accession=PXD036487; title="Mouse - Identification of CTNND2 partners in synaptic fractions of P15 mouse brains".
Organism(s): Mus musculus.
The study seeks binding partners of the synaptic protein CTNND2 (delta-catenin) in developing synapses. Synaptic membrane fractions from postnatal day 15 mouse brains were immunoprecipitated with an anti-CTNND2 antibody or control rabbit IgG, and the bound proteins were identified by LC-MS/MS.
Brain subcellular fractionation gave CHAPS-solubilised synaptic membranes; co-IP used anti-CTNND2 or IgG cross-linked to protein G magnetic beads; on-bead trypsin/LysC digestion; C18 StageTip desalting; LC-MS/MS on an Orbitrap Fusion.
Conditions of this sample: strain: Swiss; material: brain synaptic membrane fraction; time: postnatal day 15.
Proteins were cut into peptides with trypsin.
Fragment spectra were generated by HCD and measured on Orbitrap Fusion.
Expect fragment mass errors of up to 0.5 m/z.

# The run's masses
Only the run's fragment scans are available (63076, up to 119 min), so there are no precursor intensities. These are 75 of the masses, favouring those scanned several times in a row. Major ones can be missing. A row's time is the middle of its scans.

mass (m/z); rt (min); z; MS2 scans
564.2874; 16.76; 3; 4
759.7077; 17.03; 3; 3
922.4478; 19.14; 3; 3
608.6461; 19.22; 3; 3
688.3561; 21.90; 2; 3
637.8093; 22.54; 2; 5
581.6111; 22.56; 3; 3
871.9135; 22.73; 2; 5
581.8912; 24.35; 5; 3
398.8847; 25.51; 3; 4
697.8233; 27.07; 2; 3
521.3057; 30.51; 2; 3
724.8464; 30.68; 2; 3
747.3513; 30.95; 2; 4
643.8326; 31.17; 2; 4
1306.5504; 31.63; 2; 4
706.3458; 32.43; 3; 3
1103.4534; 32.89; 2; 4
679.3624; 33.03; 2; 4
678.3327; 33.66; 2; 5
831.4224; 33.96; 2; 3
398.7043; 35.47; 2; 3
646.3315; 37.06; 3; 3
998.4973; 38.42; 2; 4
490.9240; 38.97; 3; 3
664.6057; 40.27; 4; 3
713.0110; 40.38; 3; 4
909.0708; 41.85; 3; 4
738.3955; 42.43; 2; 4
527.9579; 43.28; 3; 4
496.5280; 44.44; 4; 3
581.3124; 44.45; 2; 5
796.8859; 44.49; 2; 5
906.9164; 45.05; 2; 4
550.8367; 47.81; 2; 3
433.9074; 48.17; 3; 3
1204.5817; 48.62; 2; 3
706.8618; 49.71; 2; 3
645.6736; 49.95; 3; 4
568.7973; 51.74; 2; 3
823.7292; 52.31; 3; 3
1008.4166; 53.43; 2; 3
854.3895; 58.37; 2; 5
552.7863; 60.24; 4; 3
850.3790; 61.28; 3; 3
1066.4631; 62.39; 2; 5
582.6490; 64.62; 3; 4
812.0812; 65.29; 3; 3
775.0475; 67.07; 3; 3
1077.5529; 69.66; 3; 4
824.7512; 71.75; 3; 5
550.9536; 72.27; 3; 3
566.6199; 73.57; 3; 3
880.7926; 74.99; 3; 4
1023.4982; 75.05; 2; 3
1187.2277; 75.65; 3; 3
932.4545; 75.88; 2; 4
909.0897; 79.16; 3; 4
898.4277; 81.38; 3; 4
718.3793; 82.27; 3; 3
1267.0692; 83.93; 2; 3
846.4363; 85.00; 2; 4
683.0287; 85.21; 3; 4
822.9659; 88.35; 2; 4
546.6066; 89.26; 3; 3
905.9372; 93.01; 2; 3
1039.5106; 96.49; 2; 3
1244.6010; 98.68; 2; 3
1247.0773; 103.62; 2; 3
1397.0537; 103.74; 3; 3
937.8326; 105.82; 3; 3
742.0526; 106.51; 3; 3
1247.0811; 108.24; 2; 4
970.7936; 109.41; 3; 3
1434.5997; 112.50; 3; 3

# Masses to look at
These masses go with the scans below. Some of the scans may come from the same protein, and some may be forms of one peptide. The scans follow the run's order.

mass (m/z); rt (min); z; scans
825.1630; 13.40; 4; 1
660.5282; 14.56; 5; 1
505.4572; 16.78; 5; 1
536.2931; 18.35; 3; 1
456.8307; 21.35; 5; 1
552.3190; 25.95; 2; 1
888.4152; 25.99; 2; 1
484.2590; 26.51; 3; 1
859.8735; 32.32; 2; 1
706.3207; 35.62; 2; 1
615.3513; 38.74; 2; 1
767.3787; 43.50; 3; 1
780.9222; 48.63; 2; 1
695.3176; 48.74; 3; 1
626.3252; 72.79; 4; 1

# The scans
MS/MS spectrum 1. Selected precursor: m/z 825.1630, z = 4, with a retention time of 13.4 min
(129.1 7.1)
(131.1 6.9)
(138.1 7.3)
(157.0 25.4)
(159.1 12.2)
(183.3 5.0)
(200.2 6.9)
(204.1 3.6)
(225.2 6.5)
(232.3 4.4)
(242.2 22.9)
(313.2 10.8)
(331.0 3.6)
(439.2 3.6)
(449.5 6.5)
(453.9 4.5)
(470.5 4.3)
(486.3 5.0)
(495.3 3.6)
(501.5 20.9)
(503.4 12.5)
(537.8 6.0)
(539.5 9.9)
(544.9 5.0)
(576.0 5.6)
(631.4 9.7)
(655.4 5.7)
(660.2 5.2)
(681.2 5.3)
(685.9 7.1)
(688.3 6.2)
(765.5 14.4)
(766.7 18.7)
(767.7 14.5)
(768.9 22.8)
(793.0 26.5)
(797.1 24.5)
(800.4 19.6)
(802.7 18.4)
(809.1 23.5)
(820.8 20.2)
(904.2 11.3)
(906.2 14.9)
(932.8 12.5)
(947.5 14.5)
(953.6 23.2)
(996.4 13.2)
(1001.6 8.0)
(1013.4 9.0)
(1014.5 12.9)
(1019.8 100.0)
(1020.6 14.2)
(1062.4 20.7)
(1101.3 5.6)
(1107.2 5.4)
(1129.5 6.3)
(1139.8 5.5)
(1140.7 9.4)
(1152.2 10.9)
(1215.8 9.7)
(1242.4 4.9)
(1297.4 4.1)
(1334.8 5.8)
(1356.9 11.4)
ID: IQAQQQATKPSKEVSGPNETSSPGSEKPSGSR (99%)
From: SRC kinase signaling inhibitor 1 (Srcin1, Q9QWI6)
Annotation: 157.0 = y1-H2O or b3++ | 225.2 = b2-NH3 | 242.2 = b2 | 313.2 = b3 | 486.3 = y5-NH3 | 501.5 = y10++ | 503.4 = y5 | 544.9 = y11++ | 631.4 = y6 | 655.4 = b12++ | 766.7 = b22+++ | 809.1 = y16++ | 820.8 = prec-H2O++++ | 932.8 = b27+++ | 947.5 = b18++ or y28-H2O+++ | 1001.6 = y10 | 1019.8 = y30+++ | 1062.4 = b20++ or y31+++

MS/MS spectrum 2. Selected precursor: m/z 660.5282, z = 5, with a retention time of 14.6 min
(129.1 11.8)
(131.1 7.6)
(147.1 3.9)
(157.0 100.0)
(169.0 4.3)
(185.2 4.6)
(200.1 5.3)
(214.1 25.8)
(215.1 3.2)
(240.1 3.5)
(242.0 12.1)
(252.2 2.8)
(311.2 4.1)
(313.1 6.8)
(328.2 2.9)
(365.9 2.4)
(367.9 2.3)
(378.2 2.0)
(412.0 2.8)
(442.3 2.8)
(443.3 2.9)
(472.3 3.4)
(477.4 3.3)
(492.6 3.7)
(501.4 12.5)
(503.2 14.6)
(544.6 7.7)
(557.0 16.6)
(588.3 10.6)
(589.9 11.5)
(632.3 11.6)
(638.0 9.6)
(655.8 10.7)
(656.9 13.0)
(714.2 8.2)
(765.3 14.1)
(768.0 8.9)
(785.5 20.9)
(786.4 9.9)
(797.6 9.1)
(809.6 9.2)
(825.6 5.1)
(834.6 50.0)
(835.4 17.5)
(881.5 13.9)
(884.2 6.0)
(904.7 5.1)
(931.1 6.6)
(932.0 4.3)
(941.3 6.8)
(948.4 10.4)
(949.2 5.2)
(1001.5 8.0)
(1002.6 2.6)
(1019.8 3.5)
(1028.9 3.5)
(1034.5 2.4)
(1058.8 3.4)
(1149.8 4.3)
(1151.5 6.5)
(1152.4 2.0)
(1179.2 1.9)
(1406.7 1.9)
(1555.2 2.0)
Against scan 1, this peptide measures about 0.98 Da heavier. Shared peaks include scan 1's b2, b3, b12++, y5, y10, y10++, y16++ and y30+++.
ID: IQAQQQATKPSKEVSGPN(deam)ETSSPGSEKPSGSR (70%)
From: SRC kinase signaling inhibitor 1 (Srcin1, Q9QWI6), if the peptide is right
Annotation: 157.0 = y1-H2O | 214.1 = a2 | 242.0 = b2 | 252.2 = y5++ | 313.1 = b3 | 501.4 = y10++ | 503.2 = y5 | 588.3 = y12++ or y18+++ | 632.3 = b18+++ | 655.8 = b12++ | 656.9 = prec-H2O^5 | 809.6 = y16++ | 881.5 = y18++ | 931.1 = y19++ | 1001.5 = y10 | 1002.6 = y10 isotope | 1019.8 = y30+++ | 1149.8 = b22++ | 1151.5 = y23++

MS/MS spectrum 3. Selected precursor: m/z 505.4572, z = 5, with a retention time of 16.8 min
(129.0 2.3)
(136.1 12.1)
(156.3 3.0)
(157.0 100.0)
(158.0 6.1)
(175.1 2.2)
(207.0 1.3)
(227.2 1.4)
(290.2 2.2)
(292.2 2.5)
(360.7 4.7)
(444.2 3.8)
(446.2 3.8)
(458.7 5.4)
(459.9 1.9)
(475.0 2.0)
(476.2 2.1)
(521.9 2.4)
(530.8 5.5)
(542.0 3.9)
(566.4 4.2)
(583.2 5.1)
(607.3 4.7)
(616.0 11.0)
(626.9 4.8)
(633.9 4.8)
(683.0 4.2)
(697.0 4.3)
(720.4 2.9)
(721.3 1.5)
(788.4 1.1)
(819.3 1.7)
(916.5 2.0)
ID: SRLSYAGGRPPSYAGSPVHHAAER (99%)
From: SRC kinase signaling inhibitor 1 (Srcin1, Q9QWI6)
Annotation: 136.1 = imm. Y | 157.0 = y1-H2O | 175.1 = y1 | 292.2 = y5++ | 360.7 = y6++ | 444.2 = b4 | 446.2 = y4 | 458.7 = y8++ | 583.2 = y5 | 607.3 = b5 | 616.0 = y18+++ | 697.0 = b13++ | 720.4 = y6 | 721.3 = y6 isotope | 819.3 = y7 | 916.5 = y8

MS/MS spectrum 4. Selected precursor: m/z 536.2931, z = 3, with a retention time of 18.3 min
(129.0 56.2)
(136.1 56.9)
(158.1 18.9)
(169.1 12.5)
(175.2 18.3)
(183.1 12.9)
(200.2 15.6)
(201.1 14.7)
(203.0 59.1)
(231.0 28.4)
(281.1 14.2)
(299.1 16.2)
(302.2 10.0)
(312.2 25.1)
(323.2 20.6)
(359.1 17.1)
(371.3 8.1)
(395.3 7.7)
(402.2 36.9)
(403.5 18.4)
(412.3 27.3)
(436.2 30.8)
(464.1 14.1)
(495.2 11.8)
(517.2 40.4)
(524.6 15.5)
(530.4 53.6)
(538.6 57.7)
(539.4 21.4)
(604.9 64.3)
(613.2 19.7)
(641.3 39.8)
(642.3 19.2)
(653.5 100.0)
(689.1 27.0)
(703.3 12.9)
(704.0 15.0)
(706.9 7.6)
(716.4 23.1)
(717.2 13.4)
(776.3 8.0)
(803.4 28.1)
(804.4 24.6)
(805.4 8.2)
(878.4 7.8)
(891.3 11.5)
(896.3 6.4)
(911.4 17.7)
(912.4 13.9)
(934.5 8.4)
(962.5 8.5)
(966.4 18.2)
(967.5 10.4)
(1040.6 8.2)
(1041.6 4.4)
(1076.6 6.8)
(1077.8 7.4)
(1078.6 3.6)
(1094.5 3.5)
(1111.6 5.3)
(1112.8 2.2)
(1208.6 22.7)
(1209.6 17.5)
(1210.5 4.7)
ID: RAALTQYSAKDINR (99%)
From: SRC kinase signaling inhibitor 1 (Srcin1, Q9QWI6)
Annotation: 129.0 = a1 | 136.1 = imm. Y | 158.1 = y1-NH3 | 175.2 = y1 | 200.2 = a2 | 281.1 = b3-H2O | 299.1 = b3 | 323.2 = y5++ or y8+++ | 395.3 = b4-NH3 | 402.2 = y3 | 412.3 = b4 | 495.2 = b5-H2O | 517.2 = y4 | 530.4 = prec-H2O+++ | 641.3 = b6 | 642.3 = b6 isotope | 716.4 = y6 | 717.2 = y6 isotope | 803.4 = y7 | 891.3 = b8 | 962.5 = b9 | 966.4 = y8 | 967.5 = y8 isotope | 1076.6 = y9-H2O | 1094.5 = y9

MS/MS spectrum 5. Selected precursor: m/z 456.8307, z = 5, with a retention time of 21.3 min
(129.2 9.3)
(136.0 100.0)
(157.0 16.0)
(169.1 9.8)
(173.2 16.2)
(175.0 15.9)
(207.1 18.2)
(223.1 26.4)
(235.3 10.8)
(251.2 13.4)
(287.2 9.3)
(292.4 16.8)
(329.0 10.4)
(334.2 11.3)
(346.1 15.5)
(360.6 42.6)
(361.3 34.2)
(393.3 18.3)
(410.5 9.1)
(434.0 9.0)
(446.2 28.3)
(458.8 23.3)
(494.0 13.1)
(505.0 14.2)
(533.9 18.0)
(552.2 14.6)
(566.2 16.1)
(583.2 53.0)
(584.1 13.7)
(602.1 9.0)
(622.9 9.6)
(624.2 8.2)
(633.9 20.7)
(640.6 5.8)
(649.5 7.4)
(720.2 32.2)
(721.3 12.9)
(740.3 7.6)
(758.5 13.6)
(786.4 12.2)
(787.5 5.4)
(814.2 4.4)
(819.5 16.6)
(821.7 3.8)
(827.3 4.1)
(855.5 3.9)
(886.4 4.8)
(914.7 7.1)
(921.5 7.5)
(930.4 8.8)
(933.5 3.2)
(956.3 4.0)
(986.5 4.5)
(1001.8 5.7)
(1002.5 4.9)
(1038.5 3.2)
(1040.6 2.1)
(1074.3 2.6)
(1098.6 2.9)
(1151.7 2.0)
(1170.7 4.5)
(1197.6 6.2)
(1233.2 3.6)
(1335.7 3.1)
Relative to scan 3, the neutral mass is about 243.13 Da lighter. The peaks in common include scan 3's y1, y4, y5, y6, y6++ and y8++.
ID: LSYAGGRPPSYAGSPVHHAAER (90%)
From: SRC kinase signaling inhibitor 1 (Srcin1, Q9QWI6)
Annotation: 136.0 = imm. Y | 157.0 = y1-H2O | 175.0 = y1 | 346.1 = b3-H2O | 360.6 = y6++ | 446.2 = y4 | 458.8 = y8++ | 583.2 = y5 | 584.1 = y5 isotope | 720.2 = y6 | 721.3 = y6 isotope | 740.3 = y14++ | 986.5 = b10 | 1040.6 = y20++

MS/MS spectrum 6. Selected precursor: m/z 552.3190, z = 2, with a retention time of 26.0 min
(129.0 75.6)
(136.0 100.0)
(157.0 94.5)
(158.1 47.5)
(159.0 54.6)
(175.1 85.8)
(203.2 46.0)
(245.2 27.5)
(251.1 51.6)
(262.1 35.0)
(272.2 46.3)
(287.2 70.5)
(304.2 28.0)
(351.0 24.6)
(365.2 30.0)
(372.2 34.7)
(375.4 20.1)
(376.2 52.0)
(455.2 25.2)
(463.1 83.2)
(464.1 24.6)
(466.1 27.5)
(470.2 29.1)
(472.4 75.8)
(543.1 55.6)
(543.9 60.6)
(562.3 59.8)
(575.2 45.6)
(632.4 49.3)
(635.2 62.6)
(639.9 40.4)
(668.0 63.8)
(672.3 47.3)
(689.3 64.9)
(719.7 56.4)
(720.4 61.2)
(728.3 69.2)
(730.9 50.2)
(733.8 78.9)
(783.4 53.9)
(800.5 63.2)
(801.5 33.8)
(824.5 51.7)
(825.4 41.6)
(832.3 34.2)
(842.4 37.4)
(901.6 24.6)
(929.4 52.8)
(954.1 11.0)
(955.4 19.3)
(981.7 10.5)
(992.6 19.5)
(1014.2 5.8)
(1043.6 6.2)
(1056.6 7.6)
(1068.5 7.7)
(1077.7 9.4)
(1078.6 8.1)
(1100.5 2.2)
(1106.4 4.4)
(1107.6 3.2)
ID: FRQSLPLSR (99%)
From: SRC kinase signaling inhibitor 1 (Srcin1, Q9QWI6)
Annotation: 175.1 = y1 | 245.2 = y2-NH3 | 262.1 = y2 | 287.2 = b2-NH3 | 304.2 = b2 | 375.4 = y3 | 455.2 = y4-NH3 | 472.4 = y4 | 543.1 = prec-H2O++ | 632.4 = b5 | 672.3 = y6 | 800.5 = y7 | 801.5 = y7 isotope | 842.4 = b7 | 929.4 = b8

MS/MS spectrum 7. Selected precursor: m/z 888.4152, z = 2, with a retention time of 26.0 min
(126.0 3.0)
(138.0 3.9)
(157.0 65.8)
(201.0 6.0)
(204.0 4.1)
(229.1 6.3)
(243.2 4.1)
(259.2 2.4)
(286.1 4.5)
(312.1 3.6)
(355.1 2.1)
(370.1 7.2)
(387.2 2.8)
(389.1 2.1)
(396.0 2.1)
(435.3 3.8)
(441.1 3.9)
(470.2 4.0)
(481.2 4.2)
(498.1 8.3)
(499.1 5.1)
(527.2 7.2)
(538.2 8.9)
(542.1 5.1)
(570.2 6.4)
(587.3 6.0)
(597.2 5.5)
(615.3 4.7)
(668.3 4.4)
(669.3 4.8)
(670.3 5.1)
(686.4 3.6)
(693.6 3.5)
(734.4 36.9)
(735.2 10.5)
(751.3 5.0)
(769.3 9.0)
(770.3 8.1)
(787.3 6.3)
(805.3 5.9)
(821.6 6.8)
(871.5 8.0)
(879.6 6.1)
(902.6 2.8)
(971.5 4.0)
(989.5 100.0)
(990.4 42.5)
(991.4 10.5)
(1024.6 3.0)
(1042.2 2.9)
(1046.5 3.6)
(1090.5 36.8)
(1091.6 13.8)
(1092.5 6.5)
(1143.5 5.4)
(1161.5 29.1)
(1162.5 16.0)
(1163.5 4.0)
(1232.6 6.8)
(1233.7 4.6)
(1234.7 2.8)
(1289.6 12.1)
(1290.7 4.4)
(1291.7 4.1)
ID: VEGSNGAATPSAPVCGSGSK (99%)
From: SRC kinase signaling inhibitor 1 (Srcin1, Q9QWI6)
Annotation: 201.0 = a2 | 229.1 = b2 | 286.1 = b3 | 355.1 = b4-H2O | 435.3 = y5 | 470.2 = b5-NH3 | 527.2 = b6-NH3 | 538.2 = y6 | 587.3 = a7 | 597.2 = b7-H2O | 615.3 = b7 | 668.3 = b8-H2O | 669.3 = b8-NH3 | 686.4 = b8 | 734.4 = y8 | 735.2 = y8 isotope | 769.3 = b9-H2O | 805.3 = y9 | 989.5 = y11 | 990.4 = y11 isotope | 1024.6 = b12-H2O | 1090.5 = y12 | 1091.6 = y12 isotope | 1143.5 = y13-H2O | 1161.5 = y13 | 1162.5 = y13 isotope | 1232.6 = y14 | 1233.7 = y14 isotope | 1289.6 = y15 | 1290.7 = y15 isotope

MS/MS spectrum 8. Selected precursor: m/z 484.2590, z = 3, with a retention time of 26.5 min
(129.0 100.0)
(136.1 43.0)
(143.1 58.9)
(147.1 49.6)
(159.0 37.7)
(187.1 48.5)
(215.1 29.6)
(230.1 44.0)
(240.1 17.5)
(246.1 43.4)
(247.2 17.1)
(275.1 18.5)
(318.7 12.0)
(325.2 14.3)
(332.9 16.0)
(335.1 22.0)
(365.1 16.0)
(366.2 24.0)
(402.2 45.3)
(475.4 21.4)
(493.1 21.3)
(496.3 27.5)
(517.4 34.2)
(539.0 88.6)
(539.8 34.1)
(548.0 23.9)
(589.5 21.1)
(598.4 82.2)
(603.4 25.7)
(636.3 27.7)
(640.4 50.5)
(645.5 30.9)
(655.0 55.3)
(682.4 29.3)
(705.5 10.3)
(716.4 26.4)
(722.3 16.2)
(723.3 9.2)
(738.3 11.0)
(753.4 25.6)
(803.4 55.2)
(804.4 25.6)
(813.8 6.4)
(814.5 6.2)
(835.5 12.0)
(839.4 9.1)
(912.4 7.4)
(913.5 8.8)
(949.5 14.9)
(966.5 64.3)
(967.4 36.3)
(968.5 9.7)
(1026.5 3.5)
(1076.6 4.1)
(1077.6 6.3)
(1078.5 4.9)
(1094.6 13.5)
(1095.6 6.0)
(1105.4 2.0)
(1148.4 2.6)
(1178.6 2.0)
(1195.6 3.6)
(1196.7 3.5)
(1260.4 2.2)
Relative to scan 4, the neutral mass is about 156.10 Da lighter. Recurring here: that scan's y3, y4, y6, y7, y8 and y9. Moved by the same mass: scan 4's b3 to 143.1 (b2 here).
ID: AALTQYSAKDINR (99%)
From: SRC kinase signaling inhibitor 1 (Srcin1, Q9QWI6)
Annotation: 136.1 = imm. Y | 143.1 = b2 | 402.2 = y3 | 517.4 = y4 | 548.0 = y9++ | 589.5 = y10-H2O++ | 598.4 = y10++ | 645.5 = y5 | 655.0 = y11++ | 716.4 = y6 | 803.4 = y7 | 804.4 = y7 isotope | 966.5 = y8 | 967.4 = y8 isotope | 1076.6 = y9-H2O | 1077.6 = y9-NH3 | 1078.5 = y9-NH3 isotope | 1094.6 = y9 | 1095.6 = y9 isotope | 1178.6 = y10-NH3 | 1195.6 = y10 | 1196.7 = y10 isotope

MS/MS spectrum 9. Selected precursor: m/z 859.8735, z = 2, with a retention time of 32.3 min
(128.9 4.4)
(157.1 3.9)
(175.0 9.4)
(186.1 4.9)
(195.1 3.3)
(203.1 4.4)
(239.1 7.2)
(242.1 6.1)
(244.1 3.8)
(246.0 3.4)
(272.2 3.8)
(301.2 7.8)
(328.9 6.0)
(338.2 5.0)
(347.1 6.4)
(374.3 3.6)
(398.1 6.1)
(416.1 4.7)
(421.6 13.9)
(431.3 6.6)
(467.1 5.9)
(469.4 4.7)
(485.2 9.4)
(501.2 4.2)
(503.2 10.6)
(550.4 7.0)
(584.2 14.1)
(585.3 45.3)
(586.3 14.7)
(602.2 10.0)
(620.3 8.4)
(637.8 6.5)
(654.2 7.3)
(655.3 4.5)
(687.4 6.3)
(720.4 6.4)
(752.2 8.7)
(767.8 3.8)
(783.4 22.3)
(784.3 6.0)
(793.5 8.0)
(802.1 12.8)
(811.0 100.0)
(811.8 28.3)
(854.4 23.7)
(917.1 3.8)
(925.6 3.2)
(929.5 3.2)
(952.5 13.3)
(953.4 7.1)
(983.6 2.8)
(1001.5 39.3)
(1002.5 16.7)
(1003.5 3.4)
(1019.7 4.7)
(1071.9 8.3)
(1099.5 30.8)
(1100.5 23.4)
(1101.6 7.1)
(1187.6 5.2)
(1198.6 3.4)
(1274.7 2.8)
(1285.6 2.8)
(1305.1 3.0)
ID: DSGSSSVFAES(ph)PGGKAR (99%)
From: SRC kinase signaling inhibitor 1 (Srcin1, Q9QWI6)
Annotation: 157.1 = y1-H2O | 175.0 = y1 or a2 | 203.1 = b2 | 242.1 = b3-H2O | 246.0 = y2 | 347.1 = b4 | 374.3 = y3 | 416.1 = b5-H2O | 431.3 = y4 | 501.2 = y10-H3PO4++ | 503.2 = b6-H2O | 550.4 = y10++ | 585.3 = y6 | 586.3 = y6 isotope | 602.2 = b7-H2O | 620.3 = b7 | 637.8 = y13-H3PO4++ | 654.2 = y7-H3PO4 | 752.2 = y7 | 783.4 = y8-H3PO4 | 784.3 = y8-H3PO4 isotope | 793.5 = y16-H2O++ | 811.0 = prec-H3PO4++ | 854.4 = y9-H3PO4 | 952.5 = y9 | 953.4 = y9 isotope | 1001.5 = y10-H3PO4 | 1002.5 = y10-H3PO4 isotope | 1099.5 = y10 | 1187.6 = y12-H3PO4 | 1198.6 = y11 | 1274.7 = y13-H3PO4 | 1285.6 = y12

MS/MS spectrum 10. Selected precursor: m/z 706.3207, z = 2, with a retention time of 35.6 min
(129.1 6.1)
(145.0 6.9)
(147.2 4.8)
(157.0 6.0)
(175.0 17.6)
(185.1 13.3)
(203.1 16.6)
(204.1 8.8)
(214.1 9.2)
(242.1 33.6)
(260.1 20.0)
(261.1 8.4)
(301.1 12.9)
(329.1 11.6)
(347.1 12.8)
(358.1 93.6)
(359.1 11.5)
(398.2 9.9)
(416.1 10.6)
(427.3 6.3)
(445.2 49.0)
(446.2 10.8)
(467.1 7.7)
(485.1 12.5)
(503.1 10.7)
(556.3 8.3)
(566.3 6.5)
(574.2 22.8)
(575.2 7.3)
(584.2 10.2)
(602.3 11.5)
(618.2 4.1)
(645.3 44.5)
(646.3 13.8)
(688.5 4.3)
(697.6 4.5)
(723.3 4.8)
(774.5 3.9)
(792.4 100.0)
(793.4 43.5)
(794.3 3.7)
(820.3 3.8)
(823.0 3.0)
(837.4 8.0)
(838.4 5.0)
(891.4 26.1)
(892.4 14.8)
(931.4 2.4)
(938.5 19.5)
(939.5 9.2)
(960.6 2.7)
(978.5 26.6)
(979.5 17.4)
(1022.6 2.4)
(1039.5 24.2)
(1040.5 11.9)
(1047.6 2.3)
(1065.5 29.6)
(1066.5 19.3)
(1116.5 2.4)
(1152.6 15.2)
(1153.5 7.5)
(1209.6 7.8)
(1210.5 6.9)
Compared with scan 9, this peptide measures about 307.11 Da lighter. Recurring here: that scan's b2 and b4. Moved by the same mass: scan 9's y7 to 445.2 (y5 here), y9 to 645.3 (y7 here), y10 to 792.4 (y8 here), y11 to 891.4 (y9 here), y12 to 978.5 (y10 here).
ID: DSGSSSVFAESPGGK (99%)
From: SRC kinase signaling inhibitor 1 (Srcin1, Q9QWI6)
Annotation: 129.1 = y1-H2O | 147.2 = y1 | 175.0 = a2 | 185.1 = b2-H2O | 203.1 = b2 | 204.1 = y2 | 242.1 = b3-H2O | 260.1 = b3 | 261.1 = y3 | 329.1 = b4-H2O | 347.1 = b4 | 358.1 = y4 | 359.1 = y4 isotope | 416.1 = b5-H2O | 427.3 = y5-H2O | 445.2 = y5 | 503.1 = b6-H2O | 556.3 = y6-H2O | 574.2 = y6 | 575.2 = y6 isotope | 602.3 = b7-H2O | 645.3 = y7 | 646.3 = y7 isotope | 774.5 = y8-H2O | 792.4 = y8 | 793.4 = y8 isotope | 820.3 = b9-H2O | 891.4 = y9 | 892.4 = y9 isotope | 960.6 = y10-H2O | 978.5 = y10 | 979.5 = y10 isotope | 1047.6 = y11-H2O | 1065.5 = y11 | 1066.5 = y11 isotope | 1152.6 = y12 | 1153.5 = y12 isotope | 1209.6 = y13 | 1210.5 = y13 isotope

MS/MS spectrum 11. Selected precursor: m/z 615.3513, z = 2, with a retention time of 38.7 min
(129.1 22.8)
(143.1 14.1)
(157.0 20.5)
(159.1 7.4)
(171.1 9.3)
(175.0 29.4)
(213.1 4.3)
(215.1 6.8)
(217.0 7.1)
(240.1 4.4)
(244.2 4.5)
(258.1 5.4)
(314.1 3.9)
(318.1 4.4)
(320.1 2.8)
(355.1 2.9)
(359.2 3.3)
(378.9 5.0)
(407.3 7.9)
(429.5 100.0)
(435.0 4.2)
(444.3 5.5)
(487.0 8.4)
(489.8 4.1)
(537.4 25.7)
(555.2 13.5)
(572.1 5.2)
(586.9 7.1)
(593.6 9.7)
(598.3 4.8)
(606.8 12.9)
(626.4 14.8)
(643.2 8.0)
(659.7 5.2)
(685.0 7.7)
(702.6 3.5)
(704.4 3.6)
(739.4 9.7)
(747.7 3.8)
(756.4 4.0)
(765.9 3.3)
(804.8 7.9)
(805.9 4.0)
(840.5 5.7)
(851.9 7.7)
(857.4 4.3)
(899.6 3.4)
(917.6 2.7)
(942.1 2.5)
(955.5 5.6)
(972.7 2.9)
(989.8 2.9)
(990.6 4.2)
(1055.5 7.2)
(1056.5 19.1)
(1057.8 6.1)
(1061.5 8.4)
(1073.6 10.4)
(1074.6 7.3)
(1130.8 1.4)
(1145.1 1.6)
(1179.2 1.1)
ID: GVTDTLAQIRR (99%)
From: SRC kinase signaling inhibitor 1 (Srcin1, Q9QWI6)
Annotation: 129.1 = a2 | 157.0 = b2 | 175.0 = y1 | 240.1 = b3-H2O | 258.1 = b3 | 314.1 = y2-NH3 | 355.1 = b4-H2O | 378.9 = y6++ | 429.5 = y7++ | 444.3 = y3 | 487.0 = y8++ | 537.4 = y9++ | 555.2 = y4-NH3 | 572.1 = y4 | 626.4 = y5-NH3 | 643.2 = y5 | 739.4 = y6-NH3 | 756.4 = y6 | 840.5 = y7-NH3 | 857.4 = y7 | 899.6 = b9 | 955.5 = y8-NH3 | 972.7 = y8 | 1056.5 = y9-NH3 | 1073.6 = y9 | 1074.6 = y9 isotope

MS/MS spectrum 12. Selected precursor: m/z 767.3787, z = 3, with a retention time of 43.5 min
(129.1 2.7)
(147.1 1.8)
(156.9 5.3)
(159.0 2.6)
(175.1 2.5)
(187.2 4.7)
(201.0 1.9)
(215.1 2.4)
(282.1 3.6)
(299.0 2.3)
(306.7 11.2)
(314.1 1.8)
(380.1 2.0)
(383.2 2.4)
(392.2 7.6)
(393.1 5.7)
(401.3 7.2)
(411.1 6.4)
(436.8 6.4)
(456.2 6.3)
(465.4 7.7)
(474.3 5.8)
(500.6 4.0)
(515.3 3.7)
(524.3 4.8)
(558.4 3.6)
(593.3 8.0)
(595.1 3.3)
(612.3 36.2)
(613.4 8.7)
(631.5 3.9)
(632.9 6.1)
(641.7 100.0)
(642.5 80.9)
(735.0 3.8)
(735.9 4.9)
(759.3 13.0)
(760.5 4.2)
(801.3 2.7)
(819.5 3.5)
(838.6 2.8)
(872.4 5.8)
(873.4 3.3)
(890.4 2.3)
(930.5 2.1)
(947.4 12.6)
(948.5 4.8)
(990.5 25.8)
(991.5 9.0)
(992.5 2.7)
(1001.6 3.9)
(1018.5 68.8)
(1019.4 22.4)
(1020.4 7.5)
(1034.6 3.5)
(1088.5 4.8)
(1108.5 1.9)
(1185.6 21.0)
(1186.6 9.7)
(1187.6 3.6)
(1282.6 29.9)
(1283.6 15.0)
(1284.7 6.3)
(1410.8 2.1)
ID: ARSTGSASTAGAPPSELFPGPGER (98%)
From: SRC kinase signaling inhibitor 1 (Srcin1, Q9QWI6)
Annotation: 175.1 = y1 | 306.7 = y6++ | 456.2 = b5-NH3 | 474.3 = b11++ | 515.3 = y5 | 558.4 = b13++ | 593.3 = y11++ | 612.3 = y6 | 613.4 = y6 isotope | 632.9 = y12-H2O++ | 641.7 = y12++ | 759.3 = y7 | 760.5 = y7 isotope | 801.3 = b9-H2O | 819.5 = b9 | 890.4 = b10 | 930.5 = b11-NH3 | 947.4 = b11 | 948.5 = b11 isotope | 1001.6 = y9 | 1018.5 = b12 | 1019.4 = b12 isotope | 1088.5 = y10 | 1185.6 = y11 | 1186.6 = y11 isotope | 1282.6 = y12 | 1283.6 = y12 isotope | 1410.8 = y14

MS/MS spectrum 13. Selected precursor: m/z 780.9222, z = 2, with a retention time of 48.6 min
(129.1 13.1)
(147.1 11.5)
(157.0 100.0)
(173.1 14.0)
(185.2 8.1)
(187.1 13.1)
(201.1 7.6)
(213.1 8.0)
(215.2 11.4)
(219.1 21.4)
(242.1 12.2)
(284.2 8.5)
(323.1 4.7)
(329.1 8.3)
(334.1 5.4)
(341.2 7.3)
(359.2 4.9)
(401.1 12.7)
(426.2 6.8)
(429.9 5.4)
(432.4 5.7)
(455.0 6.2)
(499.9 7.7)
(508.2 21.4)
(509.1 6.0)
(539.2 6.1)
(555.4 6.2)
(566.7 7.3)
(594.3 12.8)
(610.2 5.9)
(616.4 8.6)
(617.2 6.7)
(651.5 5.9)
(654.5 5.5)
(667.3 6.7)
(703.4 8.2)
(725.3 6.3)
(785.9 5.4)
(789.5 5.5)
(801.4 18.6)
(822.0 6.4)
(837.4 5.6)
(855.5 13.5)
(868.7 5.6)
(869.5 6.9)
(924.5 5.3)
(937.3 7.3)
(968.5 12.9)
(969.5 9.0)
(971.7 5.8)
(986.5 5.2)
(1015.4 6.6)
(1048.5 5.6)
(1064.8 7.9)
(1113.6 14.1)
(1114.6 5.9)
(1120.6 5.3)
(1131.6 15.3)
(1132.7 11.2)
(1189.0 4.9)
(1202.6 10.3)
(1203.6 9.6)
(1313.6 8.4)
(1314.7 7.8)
ID: ASTVAYLTSQLHAAK (99%)
From: Coiled-coil domain-containing protein 92 (Ccdc92, Q8VDN4)
Annotation: 129.1 = y1-H2O | 147.1 = y1 | 201.1 = y2-NH3 | 242.1 = b3-H2O | 341.2 = b4-H2O | 359.2 = b4 | 426.2 = y4 | 539.2 = y5 | 651.5 = y12++ | 667.3 = y6 | 789.5 = b8-H2O | 837.4 = y8-H2O | 855.5 = y8 | 968.5 = y9 | 969.5 = y9 isotope | 1113.6 = y10-H2O | 1131.6 = y10 | 1132.7 = y10 isotope | 1202.6 = y11 | 1203.6 = y11 isotope

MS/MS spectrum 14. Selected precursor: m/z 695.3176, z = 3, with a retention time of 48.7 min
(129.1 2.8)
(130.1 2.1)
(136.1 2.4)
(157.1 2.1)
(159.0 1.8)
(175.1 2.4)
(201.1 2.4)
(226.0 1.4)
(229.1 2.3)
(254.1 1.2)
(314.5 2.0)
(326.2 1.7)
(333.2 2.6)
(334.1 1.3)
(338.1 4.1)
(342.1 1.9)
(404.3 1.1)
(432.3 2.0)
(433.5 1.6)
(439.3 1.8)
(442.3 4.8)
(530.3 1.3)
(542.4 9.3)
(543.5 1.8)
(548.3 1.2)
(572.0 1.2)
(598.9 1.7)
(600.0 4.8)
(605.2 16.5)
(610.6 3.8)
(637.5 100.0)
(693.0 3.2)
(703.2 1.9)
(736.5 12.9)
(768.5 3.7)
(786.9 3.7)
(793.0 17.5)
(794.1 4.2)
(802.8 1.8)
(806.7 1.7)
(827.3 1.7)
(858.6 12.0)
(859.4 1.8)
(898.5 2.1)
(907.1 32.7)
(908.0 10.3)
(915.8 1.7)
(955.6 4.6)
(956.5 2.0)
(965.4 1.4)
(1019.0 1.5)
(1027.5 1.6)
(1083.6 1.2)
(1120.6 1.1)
ID: SSPPMLSADDAEYPREYR (99%)
From: SRC kinase signaling inhibitor 1 (Srcin1, Q9QWI6)
Annotation: 136.1 = imm. Y | 338.1 = y2 | 442.3 = y6++ | 542.4 = y8++ | 600.0 = y9++ | 605.2 = y15+++ | 637.5 = y16+++ | 693.0 = y11++ | 736.5 = y12++ | 793.0 = y13++ | 858.6 = y14++ | 907.1 = y15++

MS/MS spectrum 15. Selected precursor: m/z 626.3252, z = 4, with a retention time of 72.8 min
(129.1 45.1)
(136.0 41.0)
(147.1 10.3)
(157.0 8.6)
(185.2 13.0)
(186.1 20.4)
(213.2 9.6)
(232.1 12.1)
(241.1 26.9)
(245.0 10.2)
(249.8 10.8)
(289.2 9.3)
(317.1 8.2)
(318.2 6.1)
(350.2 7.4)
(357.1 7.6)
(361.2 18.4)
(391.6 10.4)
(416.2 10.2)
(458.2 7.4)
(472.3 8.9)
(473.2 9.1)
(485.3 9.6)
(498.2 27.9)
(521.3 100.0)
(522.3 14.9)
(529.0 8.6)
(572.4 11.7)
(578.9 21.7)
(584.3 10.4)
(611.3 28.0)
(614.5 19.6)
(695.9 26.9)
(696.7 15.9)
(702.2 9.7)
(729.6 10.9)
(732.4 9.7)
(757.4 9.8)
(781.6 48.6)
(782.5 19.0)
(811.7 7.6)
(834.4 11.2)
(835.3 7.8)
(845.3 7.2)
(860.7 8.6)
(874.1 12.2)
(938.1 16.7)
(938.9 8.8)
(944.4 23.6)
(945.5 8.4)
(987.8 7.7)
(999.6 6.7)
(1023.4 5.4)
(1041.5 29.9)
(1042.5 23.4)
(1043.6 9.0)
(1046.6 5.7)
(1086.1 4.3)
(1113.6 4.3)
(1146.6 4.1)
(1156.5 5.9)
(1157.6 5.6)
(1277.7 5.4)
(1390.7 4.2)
ID: AGGMVLVKGEGLYADPYGLLHEGR (99%)
From: SRC kinase signaling inhibitor 1 (Srcin1, Q9QWI6)
Annotation: 129.1 = b2 | 136.0 = imm. Y | 157.0 = y1-H2O | 186.1 = b3 | 232.1 = y2 | 249.8 = y4++ | 317.1 = b4 | 361.2 = y3 | 416.2 = b5 | 498.2 = y4 | 521.3 = y9++ or y14+++ | 578.9 = y10++ | 611.3 = y5 | 614.5 = y11++ | 695.9 = y12++ | 729.6 = y20+++ | 845.3 = y15++ | 874.1 = y16++ | 938.1 = y17++ | 944.4 = y8 | 945.5 = y8 isotope | 987.8 = y18++ | 999.6 = b11 | 1041.5 = y9 | 1042.5 = y9 isotope | 1156.5 = y10 | 1390.7 = y12

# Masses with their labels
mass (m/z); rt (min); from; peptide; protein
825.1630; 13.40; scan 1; IQAQQQATKPSKEVSGPNETSSPGSEKPSGSR; Srcin1
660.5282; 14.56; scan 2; IQAQQQATKPSKEVSGPN(deam)ETSSPGSEKPSGSR (uncertain); Srcin1, if the peptide is right
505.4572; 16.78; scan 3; SRLSYAGGRPPSYAGSPVHHAAER; Srcin1
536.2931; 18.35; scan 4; RAALTQYSAKDINR; Srcin1
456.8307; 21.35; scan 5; LSYAGGRPPSYAGSPVHHAAER; Srcin1
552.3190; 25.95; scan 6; FRQSLPLSR; Srcin1
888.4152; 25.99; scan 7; VEGSNGAATPSAPVCGSGSK; Srcin1
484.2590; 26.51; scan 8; AALTQYSAKDINR; Srcin1
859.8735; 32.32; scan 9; DSGSSSVFAES(ph)PGGKAR; Srcin1
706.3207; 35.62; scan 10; DSGSSSVFAESPGGK; Srcin1
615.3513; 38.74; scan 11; GVTDTLAQIRR; Srcin1
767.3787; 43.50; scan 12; ARSTGSASTAGAPPSELFPGPGER; Srcin1
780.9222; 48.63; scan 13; ASTVAYLTSQLHAAK; Ccdc92
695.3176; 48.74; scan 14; SSPPMLSADDAEYPREYR; Srcin1
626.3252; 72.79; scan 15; AGGMVLVKGEGLYADPYGLLHEGR; Srcin1

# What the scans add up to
- Scans 1, 3, 4, 5, 6, 7, 8, 9, 10, 11, 12, 14 and 15: 13 peptides of SRC kinase signaling inhibitor 1 (Srcin1, Q9QWI6). These scans cover residues 46-63, 230-238, 396-419, 452-475, 578-616, 667-686, 884-894, 986-999 and 1201-1232 of its 1250 residues. Scan 2 may belong here too.